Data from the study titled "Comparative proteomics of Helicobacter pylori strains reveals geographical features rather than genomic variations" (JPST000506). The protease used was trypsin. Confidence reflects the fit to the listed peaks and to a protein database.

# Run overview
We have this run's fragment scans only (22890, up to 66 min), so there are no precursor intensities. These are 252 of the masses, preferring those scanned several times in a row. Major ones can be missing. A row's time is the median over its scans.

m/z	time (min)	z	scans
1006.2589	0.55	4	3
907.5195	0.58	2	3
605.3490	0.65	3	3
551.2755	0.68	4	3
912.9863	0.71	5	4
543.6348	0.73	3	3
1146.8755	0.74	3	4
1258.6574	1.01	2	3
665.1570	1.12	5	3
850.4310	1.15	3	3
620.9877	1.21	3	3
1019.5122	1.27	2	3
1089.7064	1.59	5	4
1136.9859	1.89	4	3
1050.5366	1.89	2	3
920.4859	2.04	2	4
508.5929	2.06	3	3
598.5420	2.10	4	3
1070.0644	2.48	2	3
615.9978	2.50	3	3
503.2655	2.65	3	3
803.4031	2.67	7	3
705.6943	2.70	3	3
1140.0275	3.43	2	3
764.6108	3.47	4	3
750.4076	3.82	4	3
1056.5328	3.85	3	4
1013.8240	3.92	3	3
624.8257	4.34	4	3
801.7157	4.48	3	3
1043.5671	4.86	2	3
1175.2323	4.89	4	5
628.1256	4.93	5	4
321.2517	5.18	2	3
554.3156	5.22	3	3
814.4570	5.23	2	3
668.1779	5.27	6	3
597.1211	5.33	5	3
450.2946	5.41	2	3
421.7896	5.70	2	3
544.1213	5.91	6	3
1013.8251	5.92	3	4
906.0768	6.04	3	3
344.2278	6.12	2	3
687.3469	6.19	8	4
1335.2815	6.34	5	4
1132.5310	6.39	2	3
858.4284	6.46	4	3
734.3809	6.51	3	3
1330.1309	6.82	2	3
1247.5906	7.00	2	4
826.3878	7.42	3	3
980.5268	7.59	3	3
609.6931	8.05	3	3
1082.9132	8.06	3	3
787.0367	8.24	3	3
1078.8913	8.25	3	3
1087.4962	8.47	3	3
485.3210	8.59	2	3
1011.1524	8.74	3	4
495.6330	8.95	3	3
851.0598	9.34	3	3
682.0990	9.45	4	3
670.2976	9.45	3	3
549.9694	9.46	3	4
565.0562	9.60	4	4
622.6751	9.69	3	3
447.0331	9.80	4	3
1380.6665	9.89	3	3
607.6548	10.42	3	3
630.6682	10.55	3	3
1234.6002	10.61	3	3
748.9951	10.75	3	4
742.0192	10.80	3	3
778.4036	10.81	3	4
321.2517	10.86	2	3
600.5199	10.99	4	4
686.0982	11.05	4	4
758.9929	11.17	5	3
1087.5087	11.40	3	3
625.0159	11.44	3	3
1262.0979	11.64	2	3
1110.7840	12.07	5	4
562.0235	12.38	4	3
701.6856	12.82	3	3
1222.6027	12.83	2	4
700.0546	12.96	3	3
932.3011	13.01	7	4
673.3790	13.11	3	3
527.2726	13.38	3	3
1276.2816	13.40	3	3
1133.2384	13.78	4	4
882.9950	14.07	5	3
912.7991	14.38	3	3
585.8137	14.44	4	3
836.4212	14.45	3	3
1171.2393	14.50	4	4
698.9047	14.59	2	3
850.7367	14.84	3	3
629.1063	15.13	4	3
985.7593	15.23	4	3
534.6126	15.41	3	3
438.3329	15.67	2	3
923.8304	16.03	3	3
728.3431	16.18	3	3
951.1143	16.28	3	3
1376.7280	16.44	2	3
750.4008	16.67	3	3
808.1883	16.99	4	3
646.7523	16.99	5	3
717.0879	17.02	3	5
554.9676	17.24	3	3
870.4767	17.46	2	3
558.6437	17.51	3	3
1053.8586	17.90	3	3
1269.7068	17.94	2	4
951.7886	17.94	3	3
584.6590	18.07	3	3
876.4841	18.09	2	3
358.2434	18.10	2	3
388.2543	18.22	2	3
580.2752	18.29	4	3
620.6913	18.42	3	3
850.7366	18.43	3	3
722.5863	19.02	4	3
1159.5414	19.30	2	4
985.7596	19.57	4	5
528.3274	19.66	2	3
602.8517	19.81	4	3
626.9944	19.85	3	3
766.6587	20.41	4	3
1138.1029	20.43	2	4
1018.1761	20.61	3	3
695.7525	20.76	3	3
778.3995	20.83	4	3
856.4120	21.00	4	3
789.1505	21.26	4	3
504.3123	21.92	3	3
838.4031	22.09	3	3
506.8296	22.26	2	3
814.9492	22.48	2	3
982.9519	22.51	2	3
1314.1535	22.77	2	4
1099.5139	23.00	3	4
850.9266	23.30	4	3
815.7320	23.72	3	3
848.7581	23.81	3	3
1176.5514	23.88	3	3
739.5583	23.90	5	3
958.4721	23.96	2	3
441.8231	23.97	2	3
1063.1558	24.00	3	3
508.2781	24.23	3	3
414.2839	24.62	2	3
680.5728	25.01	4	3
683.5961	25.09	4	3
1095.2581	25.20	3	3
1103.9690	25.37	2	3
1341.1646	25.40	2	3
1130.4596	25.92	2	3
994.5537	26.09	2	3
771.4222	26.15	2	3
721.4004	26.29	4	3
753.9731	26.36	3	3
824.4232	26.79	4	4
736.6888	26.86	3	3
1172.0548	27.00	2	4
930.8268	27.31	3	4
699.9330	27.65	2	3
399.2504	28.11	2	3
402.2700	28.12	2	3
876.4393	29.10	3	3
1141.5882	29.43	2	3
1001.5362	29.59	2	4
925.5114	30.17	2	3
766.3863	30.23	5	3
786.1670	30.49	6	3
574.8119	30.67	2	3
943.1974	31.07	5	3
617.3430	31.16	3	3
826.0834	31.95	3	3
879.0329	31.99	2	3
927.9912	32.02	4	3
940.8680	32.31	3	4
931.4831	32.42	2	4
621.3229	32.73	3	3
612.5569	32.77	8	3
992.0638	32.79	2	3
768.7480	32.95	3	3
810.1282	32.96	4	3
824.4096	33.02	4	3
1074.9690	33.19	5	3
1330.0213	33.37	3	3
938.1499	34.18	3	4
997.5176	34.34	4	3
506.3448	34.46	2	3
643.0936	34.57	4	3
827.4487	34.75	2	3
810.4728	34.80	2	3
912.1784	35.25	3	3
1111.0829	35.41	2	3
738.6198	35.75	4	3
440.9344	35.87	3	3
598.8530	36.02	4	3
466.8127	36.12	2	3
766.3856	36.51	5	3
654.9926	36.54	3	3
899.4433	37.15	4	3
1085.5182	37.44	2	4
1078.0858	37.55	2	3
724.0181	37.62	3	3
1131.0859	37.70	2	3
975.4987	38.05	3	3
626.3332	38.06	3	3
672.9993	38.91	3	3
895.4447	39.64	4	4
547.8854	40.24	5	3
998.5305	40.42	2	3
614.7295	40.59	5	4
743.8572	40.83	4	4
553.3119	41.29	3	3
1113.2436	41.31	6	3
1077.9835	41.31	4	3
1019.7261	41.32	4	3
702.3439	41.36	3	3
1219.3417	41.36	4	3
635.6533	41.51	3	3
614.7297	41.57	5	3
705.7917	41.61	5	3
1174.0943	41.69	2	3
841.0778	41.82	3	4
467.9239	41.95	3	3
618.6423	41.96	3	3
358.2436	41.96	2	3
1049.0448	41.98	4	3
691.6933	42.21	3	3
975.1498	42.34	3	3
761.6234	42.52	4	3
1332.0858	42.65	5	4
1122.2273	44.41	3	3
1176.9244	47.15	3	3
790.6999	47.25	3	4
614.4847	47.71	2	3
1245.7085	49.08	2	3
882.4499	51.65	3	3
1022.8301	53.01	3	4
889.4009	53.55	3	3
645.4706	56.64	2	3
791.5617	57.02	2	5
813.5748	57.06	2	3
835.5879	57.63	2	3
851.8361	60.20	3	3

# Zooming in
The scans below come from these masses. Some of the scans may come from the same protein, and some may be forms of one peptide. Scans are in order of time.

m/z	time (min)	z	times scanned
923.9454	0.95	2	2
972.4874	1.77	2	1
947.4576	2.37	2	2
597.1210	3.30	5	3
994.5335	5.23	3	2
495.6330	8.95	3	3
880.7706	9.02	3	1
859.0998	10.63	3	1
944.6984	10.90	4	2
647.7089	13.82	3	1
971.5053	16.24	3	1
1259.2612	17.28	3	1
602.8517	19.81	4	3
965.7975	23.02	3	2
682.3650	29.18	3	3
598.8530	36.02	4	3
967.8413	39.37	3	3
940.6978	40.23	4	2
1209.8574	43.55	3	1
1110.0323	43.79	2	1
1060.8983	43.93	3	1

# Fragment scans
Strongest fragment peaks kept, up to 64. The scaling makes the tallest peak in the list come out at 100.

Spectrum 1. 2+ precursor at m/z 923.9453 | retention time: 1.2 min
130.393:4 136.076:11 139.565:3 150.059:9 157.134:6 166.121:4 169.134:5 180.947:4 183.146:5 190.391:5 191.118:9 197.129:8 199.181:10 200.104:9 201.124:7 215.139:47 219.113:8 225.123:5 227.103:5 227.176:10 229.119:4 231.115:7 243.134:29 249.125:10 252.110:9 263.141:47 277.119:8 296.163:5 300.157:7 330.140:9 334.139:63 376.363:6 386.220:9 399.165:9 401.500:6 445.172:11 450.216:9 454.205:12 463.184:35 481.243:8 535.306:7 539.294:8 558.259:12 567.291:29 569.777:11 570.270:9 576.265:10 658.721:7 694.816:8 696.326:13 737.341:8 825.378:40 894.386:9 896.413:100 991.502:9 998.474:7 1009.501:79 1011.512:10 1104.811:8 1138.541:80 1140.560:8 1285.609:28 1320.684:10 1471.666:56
Match: unassigned

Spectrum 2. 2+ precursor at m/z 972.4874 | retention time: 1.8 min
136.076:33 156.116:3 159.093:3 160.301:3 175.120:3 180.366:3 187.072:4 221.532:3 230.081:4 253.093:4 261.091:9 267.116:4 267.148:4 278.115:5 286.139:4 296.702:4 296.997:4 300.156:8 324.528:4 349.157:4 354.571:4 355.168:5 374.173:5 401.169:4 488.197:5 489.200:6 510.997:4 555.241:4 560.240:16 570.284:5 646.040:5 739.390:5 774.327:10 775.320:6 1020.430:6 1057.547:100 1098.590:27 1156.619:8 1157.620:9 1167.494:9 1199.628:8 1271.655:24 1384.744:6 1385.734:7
Match: GEIMEIDVPFGSIFAYR
Estimated probability: 90%
Source protein: Potassium transporter TrkA (F7218_00895, A0A7K1NZ18)
Peak annotations: 175.120 [y1 +R] | 1057.547 [y9] | 1156.619 [y10 +V] | 1271.655 [y11 +D] | 187.072 [b2 +GE] | 300.156 [b3 +I] | 560.240 [b5 +ME] | 261.091 [ME internal] | 374.173 [EIM internal] | 489.200 [MEID internal] | 136.076 [Imm-Y] | 1157.620 [y10 iso1]

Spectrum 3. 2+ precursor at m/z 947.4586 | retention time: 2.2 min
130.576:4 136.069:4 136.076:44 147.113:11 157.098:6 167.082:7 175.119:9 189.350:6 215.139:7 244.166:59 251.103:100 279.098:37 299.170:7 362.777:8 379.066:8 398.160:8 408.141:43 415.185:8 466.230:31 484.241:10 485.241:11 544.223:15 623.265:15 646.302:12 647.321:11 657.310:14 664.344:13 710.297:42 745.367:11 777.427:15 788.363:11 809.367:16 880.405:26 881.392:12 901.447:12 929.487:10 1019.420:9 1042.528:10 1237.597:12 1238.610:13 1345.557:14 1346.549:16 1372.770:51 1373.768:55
Match: DDLAEIMLLAVSPGM[Oxidation]M[Oxidation]R
Estimated probability: 95%
Source protein: Urease accessory protein UreH (ureH, Q09067)
Peak annotations: 175.119 [y1 +R] | 623.265 [y5] | 710.297 [y6 +S] | 809.367 [y7 +V] | 880.405 [y8 +A] | 1237.597 [y11 +MLL] | 415.185 [b4] | 544.223 [b5 +E] | 657.310 [b6 +I] | 788.363 [b7 +M] | 901.447 [b8 +L] | 646.302 [y6-CH4SO] | 745.367 [y7-CH4SO] | 929.487 [y9-CH4SO] | 1238.610 [y11 iso1]

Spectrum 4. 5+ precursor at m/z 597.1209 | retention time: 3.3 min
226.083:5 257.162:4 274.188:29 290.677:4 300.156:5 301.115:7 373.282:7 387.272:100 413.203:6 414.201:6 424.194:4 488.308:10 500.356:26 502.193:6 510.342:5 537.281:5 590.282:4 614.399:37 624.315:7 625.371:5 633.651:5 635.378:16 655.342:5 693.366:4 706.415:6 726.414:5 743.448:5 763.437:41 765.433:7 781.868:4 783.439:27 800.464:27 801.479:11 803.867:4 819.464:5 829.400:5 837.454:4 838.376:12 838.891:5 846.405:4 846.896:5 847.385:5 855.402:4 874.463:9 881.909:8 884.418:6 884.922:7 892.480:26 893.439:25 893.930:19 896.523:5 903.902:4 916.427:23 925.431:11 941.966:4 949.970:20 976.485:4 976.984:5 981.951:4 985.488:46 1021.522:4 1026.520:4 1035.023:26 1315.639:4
Match: SPLDNKPFEEYLHSQIAVIGENILVR
Estimated probability: 99%
Source protein: Elongation factor Ts (tsf, A0AB37V111)
Peak annotations: 274.188 [y2 +VR] | 387.272 [y3 +L] | 500.356 [y4 +I] | 614.399 [y5 +N] | 743.448 [y6 +E] | 800.464 [y7 +G] | 706.415 [y13++] | 413.203 [b4] | 655.342 [b6 +NK] | 829.400 [b14++] | 949.970 [b16++ +QI] | 633.651 [b16+++] | 985.488 [b17++ +A] | 1035.023 [b18++ +V] | 257.162 [y2-NH3] | 726.414 [y6-NH3] | 783.439 [y7-NH3] | 896.523 [y8-NH3] | 884.418 [b15-H2O++] | 884.922 [b15-NH3++] | 976.485 [b17-H2O++] | 300.156 [IGE internal] | 301.115 [GEN internal] | 414.201 [IGEN internal] | 976.984 [b17-H2O++ iso1]
Likely interfering peptide: GVSAHQITTGEAC[Carbamidomethyl]HLEASMIEGAFDLLK, 5+, precursor 597.90. Ions: 373.282 [y3] | 488.308 [y4] | 635.378 [y5] | 693.366 [b7] | 763.437 [y7] | 892.480 [y8]

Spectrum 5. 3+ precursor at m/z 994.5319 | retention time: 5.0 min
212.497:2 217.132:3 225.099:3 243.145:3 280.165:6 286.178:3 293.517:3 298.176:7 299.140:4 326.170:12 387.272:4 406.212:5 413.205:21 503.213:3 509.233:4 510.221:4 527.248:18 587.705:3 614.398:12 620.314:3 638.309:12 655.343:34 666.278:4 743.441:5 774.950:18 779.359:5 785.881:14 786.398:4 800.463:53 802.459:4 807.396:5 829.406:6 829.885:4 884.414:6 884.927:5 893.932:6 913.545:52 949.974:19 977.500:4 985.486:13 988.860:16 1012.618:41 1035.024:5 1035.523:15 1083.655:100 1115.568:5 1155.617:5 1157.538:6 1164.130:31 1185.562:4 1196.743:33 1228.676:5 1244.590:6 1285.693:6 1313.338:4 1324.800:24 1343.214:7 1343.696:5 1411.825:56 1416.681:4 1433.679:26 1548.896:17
The same neutral mass as scan 4, at another charge, but 2 min later. Shared peaks include that scan's b14++, b16++, b17++, b18++, y3, y5, y6 and y7.
Match: SPLDNKPFEEYLHSQIAVIGENILVR
Estimated probability: 99%
Source protein: Elongation factor Ts (tsf, A0AB37V111)
Peak annotations: 387.272 [y3 +LVR] | 614.398 [y5 +NI] | 743.441 [y6 +E] | 800.463 [y7 +G] | 913.545 [y8 +I] | 1012.618 [y9 +V] | 1083.655 [y10 +A] | 1196.743 [y11 +I] | 1324.800 [y12 +Q] | 1411.825 [y13 +S] | 1548.896 [y14 +H] | 774.950 [y14++] | 1164.130 [y20++] | 298.176 [b3 +SPL] | 413.205 [b4 +D] | 527.248 [b5 +N] | 655.343 [b6 +K] | 1157.538 [b10] | 1433.679 [b12 +YL] | 785.881 [b13++ +H] | 829.406 [b14++ +S] | 949.974 [b16++ +QI] | 985.486 [b17++ +A] | 1035.024 [b18++ +V] | 1155.617 [y20-NH3++] | 280.165 [b3-H2O] | 509.233 [b5-H2O] | 510.221 [b5-NH3] | 638.309 [b6-NH3] | 1416.681 [b12-NH3] | 884.414 [b15-H2O++] | 884.927 [b15-NH3++] | 988.860 [p-NH3+++] | 225.099 [HS internal] | 243.145 [NK internal] | 326.170 [PLD internal] | 503.213 [PFEE internal] | 666.278 [PFEEY internal] | 779.359 [PFEEYL internal]

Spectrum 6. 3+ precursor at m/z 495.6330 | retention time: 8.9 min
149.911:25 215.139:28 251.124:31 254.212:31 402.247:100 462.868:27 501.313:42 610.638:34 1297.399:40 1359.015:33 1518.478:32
Match: EIGPFILTLVVAGR
Estimated probability: 60%
Source protein: ABC transporter permease (EGM89_04370, A0AB74KLR5), if the peptide is right
Peak annotations: 402.247 [y4] | 501.313 [y5 +V] | 215.139 [a2]

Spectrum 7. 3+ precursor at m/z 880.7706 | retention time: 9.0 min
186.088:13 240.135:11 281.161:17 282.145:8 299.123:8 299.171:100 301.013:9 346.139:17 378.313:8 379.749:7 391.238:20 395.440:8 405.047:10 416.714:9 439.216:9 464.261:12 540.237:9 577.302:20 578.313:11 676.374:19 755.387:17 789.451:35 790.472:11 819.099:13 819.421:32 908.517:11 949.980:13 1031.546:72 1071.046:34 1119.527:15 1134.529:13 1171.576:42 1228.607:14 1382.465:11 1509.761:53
Match: NALSDGANM[Oxidation]LKPDELEHLVADMLK
Estimated probability: 90%
Source protein: 2-dehydro-3-deoxyphosphooctonate aldolase (kdsA, A0ABD7CB21)
Peak annotations: 391.238 [y3 +MLK] | 577.302 [y5 +AD] | 676.374 [y6 +V] | 789.451 [y7 +L] | 1509.761 [y13] | 755.387 [y13++] | 819.421 [y14++ +K] | 1171.576 [y21++] | 186.088 [b2 +NA] | 299.171 [b3 +L] | 1228.607 [b12] | 908.517 [y8-H2O] | 281.161 [b3-H2O] | 282.145 [b3-NH3] | 540.237 [b6-H2O]

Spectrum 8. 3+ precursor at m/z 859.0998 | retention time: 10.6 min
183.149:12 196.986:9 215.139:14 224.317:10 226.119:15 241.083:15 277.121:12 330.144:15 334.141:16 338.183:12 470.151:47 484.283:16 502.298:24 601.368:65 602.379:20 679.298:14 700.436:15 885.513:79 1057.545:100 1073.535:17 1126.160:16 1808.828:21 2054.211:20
Match: EFGLGKGEIMEIDVPFGSIFAYR
Estimated probability: 60%
Source protein: Potassium transporter TrkA (F7218_00895, A0A7K1NZ18), if the peptide is right
Peak annotations: 338.183 [y2 +YR] | 1057.545 [y9] | 277.121 [b2 +EF] | 334.141 [b3 +G]

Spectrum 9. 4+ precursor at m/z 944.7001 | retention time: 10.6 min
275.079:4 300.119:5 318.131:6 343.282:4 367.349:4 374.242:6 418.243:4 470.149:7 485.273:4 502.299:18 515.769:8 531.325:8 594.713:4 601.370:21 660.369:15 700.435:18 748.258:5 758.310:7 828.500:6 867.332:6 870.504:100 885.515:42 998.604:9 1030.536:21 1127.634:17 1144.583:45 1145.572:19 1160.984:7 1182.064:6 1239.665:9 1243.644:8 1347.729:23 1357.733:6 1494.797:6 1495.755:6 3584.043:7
Match: TTDLNNM[Oxidation]C[Carbamidomethyl]MFDGYTHYLNLVLVNC[Carbamidomethyl]PIELSGVR
Estimated probability: 45%
Next best: TTDLNNMC[Carbamidomethyl]M[Oxidation]FDGYTHYLNLVLVNC[Carbamidomethyl]PIELSGVR (prob. 40%)
Same sequence; the site is what is uncertain.
Source protein: Urease accessory protein UreH (ureH, Q09067)
Peak annotations, assuming the first: 418.243 [y4] | 531.325 [y5 +L] | 660.369 [y6 +E] | 870.504 [y8 +PI] | 1030.536 [y9 +C[Carbamidomethyl]] | 515.769 [y9++] | 1144.583 [y10 +N] | 1243.644 [y11 +V] | 318.131 [b3 +TTD] | 1160.984 [b19++] | 300.119 [b3-H2O] | 275.079 [NC[Carbamidomethyl] internal]

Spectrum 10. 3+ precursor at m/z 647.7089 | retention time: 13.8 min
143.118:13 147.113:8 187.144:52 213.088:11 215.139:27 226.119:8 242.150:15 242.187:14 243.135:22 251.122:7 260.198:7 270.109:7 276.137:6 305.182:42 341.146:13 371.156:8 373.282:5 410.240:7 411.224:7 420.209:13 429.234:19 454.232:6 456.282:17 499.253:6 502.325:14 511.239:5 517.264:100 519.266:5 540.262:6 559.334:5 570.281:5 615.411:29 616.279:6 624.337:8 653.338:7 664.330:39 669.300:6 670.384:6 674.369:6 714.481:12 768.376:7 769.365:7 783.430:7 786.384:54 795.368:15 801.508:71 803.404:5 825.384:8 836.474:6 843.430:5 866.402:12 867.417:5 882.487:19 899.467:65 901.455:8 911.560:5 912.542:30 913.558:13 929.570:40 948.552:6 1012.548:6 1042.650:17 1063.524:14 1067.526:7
Match: M[Oxidation]KPQDIGIIQSVLEIIK
Estimated probability: 99%
Source protein: COG2958 family protein (HG562_02680, A0AAE7TSC9)
Peak annotations: 147.113 [y1 +K] | 260.198 [y2 +I] | 373.282 [y3 +I] | 187.144 [y3++] | 502.325 [y4 +E] | 615.411 [y5 +L] | 714.481 [y6 +V] | 801.508 [y7 +S] | 929.570 [y8 +Q] | 1042.650 [y9 +I] | 276.137 [b2 +M[Oxidation]K] | 616.279 [b5 +PQD] | 786.384 [b7 +IG] | 899.467 [b8 +I] | 1012.548 [b9 +I] | 242.187 [y2-H2O] | 911.560 [y8-H2O] | 912.542 [y8-NH3] | 456.282 [y8-H2O++] | 768.376 [b7-H2O] | 769.365 [b7-NH3] | 948.552 [b9-CH4SO] | 226.119 [PQ internal] | 242.150 [IQ internal] | 243.135 [LE internal] | 341.146 [PQD internal] | 429.234 [SVLE internal] | 454.232 [PQDI internal] | 624.337 [PQDIGI internal]
Likely interfering peptide: TLLKPDDVM[Oxidation]DGVASMIHEVGIEAMFPDGTK, 5+, precursor 647.32. Ions: 215.139 [b2] | 305.182 [y3] | 420.209 [y4] | 517.264 [y5] | 664.330 [y6] | 783.430 [b7] | 795.368 [y7]

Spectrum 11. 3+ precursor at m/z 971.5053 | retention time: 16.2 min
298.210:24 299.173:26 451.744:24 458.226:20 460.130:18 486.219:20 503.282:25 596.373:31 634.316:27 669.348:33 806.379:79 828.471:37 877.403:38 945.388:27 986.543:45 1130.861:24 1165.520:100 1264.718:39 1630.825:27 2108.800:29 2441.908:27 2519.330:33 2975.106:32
Match: LAILNAPITLEDIQELSSNAGDMDLQK
Estimated probability: 85%
Source protein: DNA polymerase III subunit delta (BB406_04675, A0AAE5U7C6)
Peak annotations: 503.282 [y4] | 634.316 [y5 +M] | 806.379 [y7 +GD] | 877.403 [y8 +A] | 1165.520 [y11 +SSN] | 298.210 [b3 +LAI] | 596.373 [b6 +LNA] | 1264.718 [b12] | 299.173 [LNA internal] | 458.226 [QELS internal] | 486.219 [EDIQ internal] | 669.348 [PITLED internal]

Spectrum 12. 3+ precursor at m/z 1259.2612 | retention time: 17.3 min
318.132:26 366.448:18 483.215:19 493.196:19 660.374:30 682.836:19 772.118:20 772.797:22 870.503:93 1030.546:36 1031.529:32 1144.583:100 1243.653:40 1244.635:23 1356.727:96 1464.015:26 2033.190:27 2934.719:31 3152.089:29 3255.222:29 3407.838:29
Match: TTDLNNM[Oxidation]C[Carbamidomethyl]MFDGYTHYLNLVLVNC[Carbamidomethyl]PIELSGVR
Estimated probability: 30%
Next best: TTDLNNMC[Carbamidomethyl]M[Oxidation]FDGYTHYLNLVLVNC[Carbamidomethyl]PIELSGVR (prob. 30%)
Same sequence; the site is what is uncertain.
Source protein: Urease accessory protein UreH (ureH, Q09067), if the peptide is right
Peak annotations, assuming the first: 660.374 [y6] | 870.503 [y8 +PI] | 1030.546 [y9 +C[Carbamidomethyl]] | 1144.583 [y10 +N] | 1243.653 [y11 +V] | 1356.727 [y12 +L] | 318.132 [b3 +TTD]

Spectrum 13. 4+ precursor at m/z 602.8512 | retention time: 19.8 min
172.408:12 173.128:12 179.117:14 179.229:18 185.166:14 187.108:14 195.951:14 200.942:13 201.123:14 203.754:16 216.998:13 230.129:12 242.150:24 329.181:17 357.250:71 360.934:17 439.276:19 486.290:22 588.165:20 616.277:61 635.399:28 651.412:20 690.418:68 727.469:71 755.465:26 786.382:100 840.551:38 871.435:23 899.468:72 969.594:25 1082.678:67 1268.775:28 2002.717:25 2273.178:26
Relative to scan 10, the neutral mass is about 467.27 Da heavier. The peaks in common include that scan's b5, b7 and b8. Moved by the same mass: scan 10's y2 to 727.469 (y6 here), y3 to 840.551 (y7 here), y4 to 969.594 (y8 here), y5 to 1082.678 (y9 here), y7 to 1268.775 (y11 here).
Match: M[Oxidation]KPQDIGIIQSVLEIIKEPIK
Estimated probability: 99%
Source protein: COG2958 family protein (HG562_02680, A0AAE7TSC9)
Peak annotations: 357.250 [y3 +PIK] | 486.290 [y4 +E] | 727.469 [y6 +IK] | 840.551 [y7 +I] | 969.594 [y8 +E] | 1082.678 [y9 +L] | 1268.775 [y11 +SV] | 755.465 [y13++ +IQ] | 616.277 [b5] | 786.382 [b7 +IG] | 899.468 [b8 +I] | 187.108 [SV internal] | 242.150 [IQ internal] | 329.181 [IQS internal]

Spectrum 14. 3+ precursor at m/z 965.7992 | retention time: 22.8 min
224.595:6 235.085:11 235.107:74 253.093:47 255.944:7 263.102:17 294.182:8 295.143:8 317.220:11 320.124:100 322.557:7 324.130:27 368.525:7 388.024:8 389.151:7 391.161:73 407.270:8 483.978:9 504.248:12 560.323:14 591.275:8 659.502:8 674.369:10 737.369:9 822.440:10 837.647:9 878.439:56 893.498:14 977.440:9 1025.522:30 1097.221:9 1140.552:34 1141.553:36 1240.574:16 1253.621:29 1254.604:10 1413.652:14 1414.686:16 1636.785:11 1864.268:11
Match: DFGAISIENHGVLEC[Carbamidomethyl]LDFGFNGWGLK
Estimated probability: 99%
Source protein: Agmatine/peptidylarginine deiminase (HG562_00245, A0AAE7P5M7)
Peak annotations: 317.220 [y3 +GLK] | 560.323 [y5 +GW] | 674.369 [y6 +N] | 878.439 [y8 +GF] | 1025.522 [y9 +F] | 1140.552 [y10 +D] | 1253.621 [y11 +L] | 1413.652 [y12 +C[Carbamidomethyl]] | 263.102 [b2 +DF] | 320.124 [b3 +G] | 391.161 [b4 +A] | 504.248 [b5 +I] | 591.275 [b6 +S] | 1240.574 [b12] | 235.107 [a2] | 389.151 [C[Carbamidomethyl]LD internal] | 1141.553 [y10 iso1]

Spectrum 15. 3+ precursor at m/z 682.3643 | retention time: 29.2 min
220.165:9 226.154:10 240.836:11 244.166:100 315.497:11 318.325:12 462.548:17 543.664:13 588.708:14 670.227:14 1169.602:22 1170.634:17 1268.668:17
Match: YKATLALDLANFSAHANPK
Estimated probability: 60%
Source protein: a variant or close relative of Aminotransferase class V-fold PLP-dependent enzyme (HG562_05070, A0AAE7TRI4), if the peptide is right
Peak annotations: 244.166 [y2 +PK] | 1169.602 [y11] | 226.154 [y2-H2O]

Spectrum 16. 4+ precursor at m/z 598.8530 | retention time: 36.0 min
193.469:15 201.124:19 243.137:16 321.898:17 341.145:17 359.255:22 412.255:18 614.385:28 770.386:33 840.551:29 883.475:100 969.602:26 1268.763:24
Compared with scan 13, this peptide measures about 15.99 Da lighter. Recurring here: that scan's y7, y8 and y11. Shifted by that mass: that scan's b7 to 770.386, b8 to 883.475.
Match: MKPQDIGIIQSVLEIIKEPIK
Estimated probability: 90%
Source protein: COG2958 family protein (HG562_02680, A0AAE7TSC9)
Peak annotations: 614.385 [y5] | 840.551 [y7 +II] | 969.602 [y8 +E] | 1268.763 [y11 +SVL] | 770.386 [b7] | 883.475 [b8 +I] | 341.145 [PQD internal] | 412.255 [GIIQ internal]

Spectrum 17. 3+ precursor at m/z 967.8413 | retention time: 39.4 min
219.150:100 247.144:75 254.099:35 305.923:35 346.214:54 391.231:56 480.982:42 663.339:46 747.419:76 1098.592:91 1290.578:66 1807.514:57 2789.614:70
Match: VFVVLFQEIYC[Carbamidomethyl]IQNASLEPMKPFK with an M+1 precursor
Estimated probability: 50%
Next best: VFVVLFQEIYC[Carbamidomethyl]IQN[Deamidated]ASLEPMKPFK (prob. 5%)
A deamidated peptide is hard to tell from a heavier isotope of the unmodified one.
Source protein: Acyl-CoA thioesterase YbgC (ybgC, P94842), if the peptide is right
Peak annotations, assuming the first: 391.231 [y3 +PFK] | 747.419 [y6 +PMK] | 247.144 [b2 +VF] | 346.214 [b3 +V] | 219.150 [a2]

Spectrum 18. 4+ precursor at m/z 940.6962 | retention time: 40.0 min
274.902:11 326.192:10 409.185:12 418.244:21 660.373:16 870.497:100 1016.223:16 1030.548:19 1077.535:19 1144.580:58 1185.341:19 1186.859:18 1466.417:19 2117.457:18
Match: TTDLNNMC[Carbamidomethyl]MFDGYTHYLNLVLVNC[Carbamidomethyl]PIELSGVR
Estimated probability: 60%
Source protein: Urease accessory protein UreH (ureH, Q09067), if the peptide is right
Peak annotations: 418.244 [y4] | 660.373 [y6 +EL] | 870.497 [y8 +PI] | 1030.548 [y9 +C[Carbamidomethyl]] | 1144.580 [y10 +N]

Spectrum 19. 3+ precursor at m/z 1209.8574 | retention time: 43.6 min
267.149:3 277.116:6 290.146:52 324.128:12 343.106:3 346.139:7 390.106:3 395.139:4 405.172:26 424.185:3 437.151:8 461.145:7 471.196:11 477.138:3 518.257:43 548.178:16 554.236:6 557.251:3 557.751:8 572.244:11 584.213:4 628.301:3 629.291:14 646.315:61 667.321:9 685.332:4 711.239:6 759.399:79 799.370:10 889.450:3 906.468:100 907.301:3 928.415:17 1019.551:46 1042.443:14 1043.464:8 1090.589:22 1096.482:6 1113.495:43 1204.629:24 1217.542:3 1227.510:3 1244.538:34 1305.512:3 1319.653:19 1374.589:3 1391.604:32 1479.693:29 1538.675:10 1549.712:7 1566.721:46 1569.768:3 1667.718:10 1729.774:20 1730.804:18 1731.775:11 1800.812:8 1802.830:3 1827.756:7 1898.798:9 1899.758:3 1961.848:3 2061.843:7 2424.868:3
Match: DAHFTLNENAMFFEC[Carbamidomethyl]AYSC[Carbamidomethyl]DNALFLQLDDR
Estimated probability: 99%
Source protein: a variant or close relative of Aminopeptidase HP_1037 (HP_1037, O25681)
Peak annotations: 290.146 [y2 +DR] | 405.172 [y3 +D] | 518.257 [y4 +L] | 646.315 [y5 +Q] | 759.399 [y6 +L] | 906.468 [y7 +F] | 1019.551 [y8 +L] | 1090.589 [y9 +A] | 1204.629 [y10 +N] | 1319.653 [y11 +D] | 1479.693 [y12 +C[Carbamidomethyl]] | 1566.721 [y13 +S] | 1729.774 [y14 +Y] | 1800.812 [y15 +A] | 324.128 [b3 +DAH] | 471.196 [b4 +F] | 572.244 [b5 +T] | 685.332 [b6 +L] | 799.370 [b7 +N] | 928.415 [b8 +E] | 1113.495 [b10 +NA] | 557.251 [b10++] | 1244.538 [b11 +M] | 1391.604 [b12 +F] | 1538.675 [b13 +F] | 1667.718 [b14 +E] | 1827.756 [b15 +C[Carbamidomethyl]] | 1898.798 [b16 +A] | 2061.843 [b17 +Y] | 628.301 [y5-H2O] | 629.291 [y5-NH3] | 889.450 [y7-NH3] | 554.236 [b5-H2O] | 667.321 [b6-H2O] | 1227.510 [b11-NH3] | 1374.589 [b12-NH3] | 277.116 [FE internal] | 390.106 [C[Carbamidomethyl]DN internal] | 395.139 [C[Carbamidomethyl]AY internal] | 424.185 [FFE internal] | 437.151 [FEC[Carbamidomethyl] internal] | 461.145 [C[Carbamidomethyl]DNA internal] | 477.138 [SC[Carbamidomethyl]DN internal] | 584.213 [FFEC[Carbamidomethyl] internal]

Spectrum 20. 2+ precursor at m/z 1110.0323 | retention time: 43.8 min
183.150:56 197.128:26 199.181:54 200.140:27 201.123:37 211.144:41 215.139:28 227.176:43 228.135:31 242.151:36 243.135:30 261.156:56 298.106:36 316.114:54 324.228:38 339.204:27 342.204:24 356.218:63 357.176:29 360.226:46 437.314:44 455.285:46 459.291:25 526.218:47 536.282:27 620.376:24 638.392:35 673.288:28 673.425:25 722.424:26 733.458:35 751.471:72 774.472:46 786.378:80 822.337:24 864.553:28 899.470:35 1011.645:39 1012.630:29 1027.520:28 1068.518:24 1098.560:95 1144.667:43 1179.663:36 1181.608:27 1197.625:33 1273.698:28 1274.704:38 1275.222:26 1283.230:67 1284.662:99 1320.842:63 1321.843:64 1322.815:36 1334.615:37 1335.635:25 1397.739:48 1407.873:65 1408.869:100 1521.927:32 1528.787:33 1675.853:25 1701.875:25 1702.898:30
Match: EGEIDFMLSVAQISYNQFK
Estimated probability: 90%
Source protein: 2-oxoacid:acceptor oxidoreductase family protein (oorC, A0A0J8K0E3)
Peak annotations: 536.282 [y4] | 786.378 [y6 +SY] | 899.470 [y7 +I] | 1027.520 [y8 +Q] | 1098.560 [y9 +A] | 1197.625 [y10 +V] | 1284.662 [y11 +S] | 1397.739 [y12 +L] | 1528.787 [y13 +M] | 1675.853 [y14 +F] | 316.114 [b3 +EGE] | 822.337 [b7] | 298.106 [b3-H2O] | 526.218 [b5-H2O] | 673.288 [b6-H2O]

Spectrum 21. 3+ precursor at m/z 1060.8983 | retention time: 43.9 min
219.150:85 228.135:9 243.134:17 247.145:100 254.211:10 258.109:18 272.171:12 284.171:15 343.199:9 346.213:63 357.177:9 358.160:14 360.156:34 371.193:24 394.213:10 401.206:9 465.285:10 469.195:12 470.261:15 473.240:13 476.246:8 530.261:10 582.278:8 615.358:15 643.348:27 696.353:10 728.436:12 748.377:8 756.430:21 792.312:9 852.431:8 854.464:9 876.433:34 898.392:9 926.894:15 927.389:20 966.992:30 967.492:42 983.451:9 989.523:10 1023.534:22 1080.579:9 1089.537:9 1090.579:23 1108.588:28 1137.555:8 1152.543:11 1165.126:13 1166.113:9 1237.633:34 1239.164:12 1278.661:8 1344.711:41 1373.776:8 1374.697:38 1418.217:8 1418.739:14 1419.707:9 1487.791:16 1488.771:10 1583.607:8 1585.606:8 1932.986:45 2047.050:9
Match: VFVFPDFLGLLPNSFLHFTLGAQNAYPR
Estimated probability: 99%
Source protein: Triosephosphate isomerase (tpiA, A0AAE7ASB8)
Peak annotations: 272.171 [y2 +PR] | 748.377 [y6] | 876.433 [y8 +GA] | 989.523 [y9 +L] | 1090.579 [y10 +T] | 1237.633 [y11 +F] | 1374.697 [y12 +H] | 1487.791 [y13 +L] | 1932.986 [y17] | 966.992 [y17++] | 1023.534 [y18++ +L] | 1108.588 [y20++ +GL] | 1165.126 [y21++ +L] | 1344.711 [y24++ +PDF] | 247.145 [b2 +VF] | 346.213 [b3 +V] | 852.431 [b7] | 219.150 [a2] | 343.199 [TLGA internal] | 360.156 [FPD internal] | 394.213 [FVF internal] | 473.240 [PDFL internal] | 530.261 [PDFLG internal] | 643.348 [PDFLGL internal] | 696.353 [PNSFLH internal] | 967.492 [y17++ iso1]

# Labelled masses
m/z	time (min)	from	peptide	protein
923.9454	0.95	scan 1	not assigned	-
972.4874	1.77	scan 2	GEIMEIDVPFGSIFAYR	Potassium transporter TrkA (A0A7K1NZ18)
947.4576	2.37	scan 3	DDLAEIMLLAVSPGM[Oxidation]M[Oxidation]R	ureH
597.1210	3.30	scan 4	SPLDNKPFEEYLHSQIAVIGENILVR	tsf
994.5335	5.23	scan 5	SPLDNKPFEEYLHSQIAVIGENILVR	tsf
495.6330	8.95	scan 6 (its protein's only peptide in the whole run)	EIGPFILTLVVAGR (uncertain)	ABC transporter permease (A0AB74KLR5), if the peptide is right (rests on one peptide)
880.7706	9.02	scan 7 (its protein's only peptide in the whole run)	NALSDGANM[Oxidation]LKPDELEHLVADMLK	kdsA (rests on one peptide)
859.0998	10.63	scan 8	EFGLGKGEIMEIDVPFGSIFAYR (uncertain)	Potassium transporter TrkA (A0A7K1NZ18), if the peptide is right
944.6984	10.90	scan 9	TTDLNNM[Oxidation]C[Carbamidomethyl]MFDGYTHYLNLVLVNC[Carbamidomethyl]PIELSGVR (site uncertain)	ureH
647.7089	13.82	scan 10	M[Oxidation]KPQDIGIIQSVLEIIK	COG2958 family protein (A0AAE7TSC9)
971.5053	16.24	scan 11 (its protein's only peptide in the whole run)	LAILNAPITLEDIQELSSNAGDMDLQK	DNA polymerase III subunit delta (A0AAE5U7C6) (rests on one peptide)
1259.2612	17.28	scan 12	TTDLNNM[Oxidation]C[Carbamidomethyl]MFDGYTHYLNLVLVNC[Carbamidomethyl]PIELSGVR (only a guess)	ureH, if the peptide is right
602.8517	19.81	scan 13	M[Oxidation]KPQDIGIIQSVLEIIKEPIK	COG2958 family protein (A0AAE7TSC9)
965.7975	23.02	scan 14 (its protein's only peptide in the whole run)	DFGAISIENHGVLEC[Carbamidomethyl]LDFGFNGWGLK	Agmatine/peptidylarginine deiminase (A0AAE7P5M7) (rests on one peptide)
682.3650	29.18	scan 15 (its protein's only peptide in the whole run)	YKATLALDLANFSAHANPK (uncertain)	a variant or close relative of Aminotransferase class V-fold PLP-dependent enzyme (A0AAE7TRI4), if the peptide is right (rests on one peptide)
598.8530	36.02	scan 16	MKPQDIGIIQSVLEIIKEPIK	COG2958 family protein (A0AAE7TSC9)
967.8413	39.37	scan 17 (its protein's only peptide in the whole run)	VFVVLFQEIYC[Carbamidomethyl]IQNASLEPMKPFK with an M+1 precursor (uncertain)	ybgC, if the peptide is right (rests on one peptide)
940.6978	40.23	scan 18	TTDLNNMC[Carbamidomethyl]MFDGYTHYLNLVLVNC[Carbamidomethyl]PIELSGVR (uncertain)	ureH, if the peptide is right
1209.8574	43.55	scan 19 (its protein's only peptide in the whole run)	DAHFTLNENAMFFEC[Carbamidomethyl]AYSC[Carbamidomethyl]DNALFLQLDDR	a variant or close relative of HP_1037 (rests on one peptide)
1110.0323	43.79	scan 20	EGEIDFMLSVAQISYNQFK	oorC
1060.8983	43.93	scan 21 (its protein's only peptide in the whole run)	VFVFPDFLGLLPNSFLHFTLGAQNAYPR	tpiA (rests on one peptide)

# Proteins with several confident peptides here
- Scans 3 and 9: 2 peptides of Urease accessory protein UreH (ureH, Q09067). These scans cover residues 43-59 and 182-213 of its 265 residues. Scans 12 and 18 may belong here too.
- Scans 10, 13 and 16: 2 peptides of COG2958 family protein (HG562_02680, A0AAE7TSC9). These scans cover residues 1-21 of its 310 residues.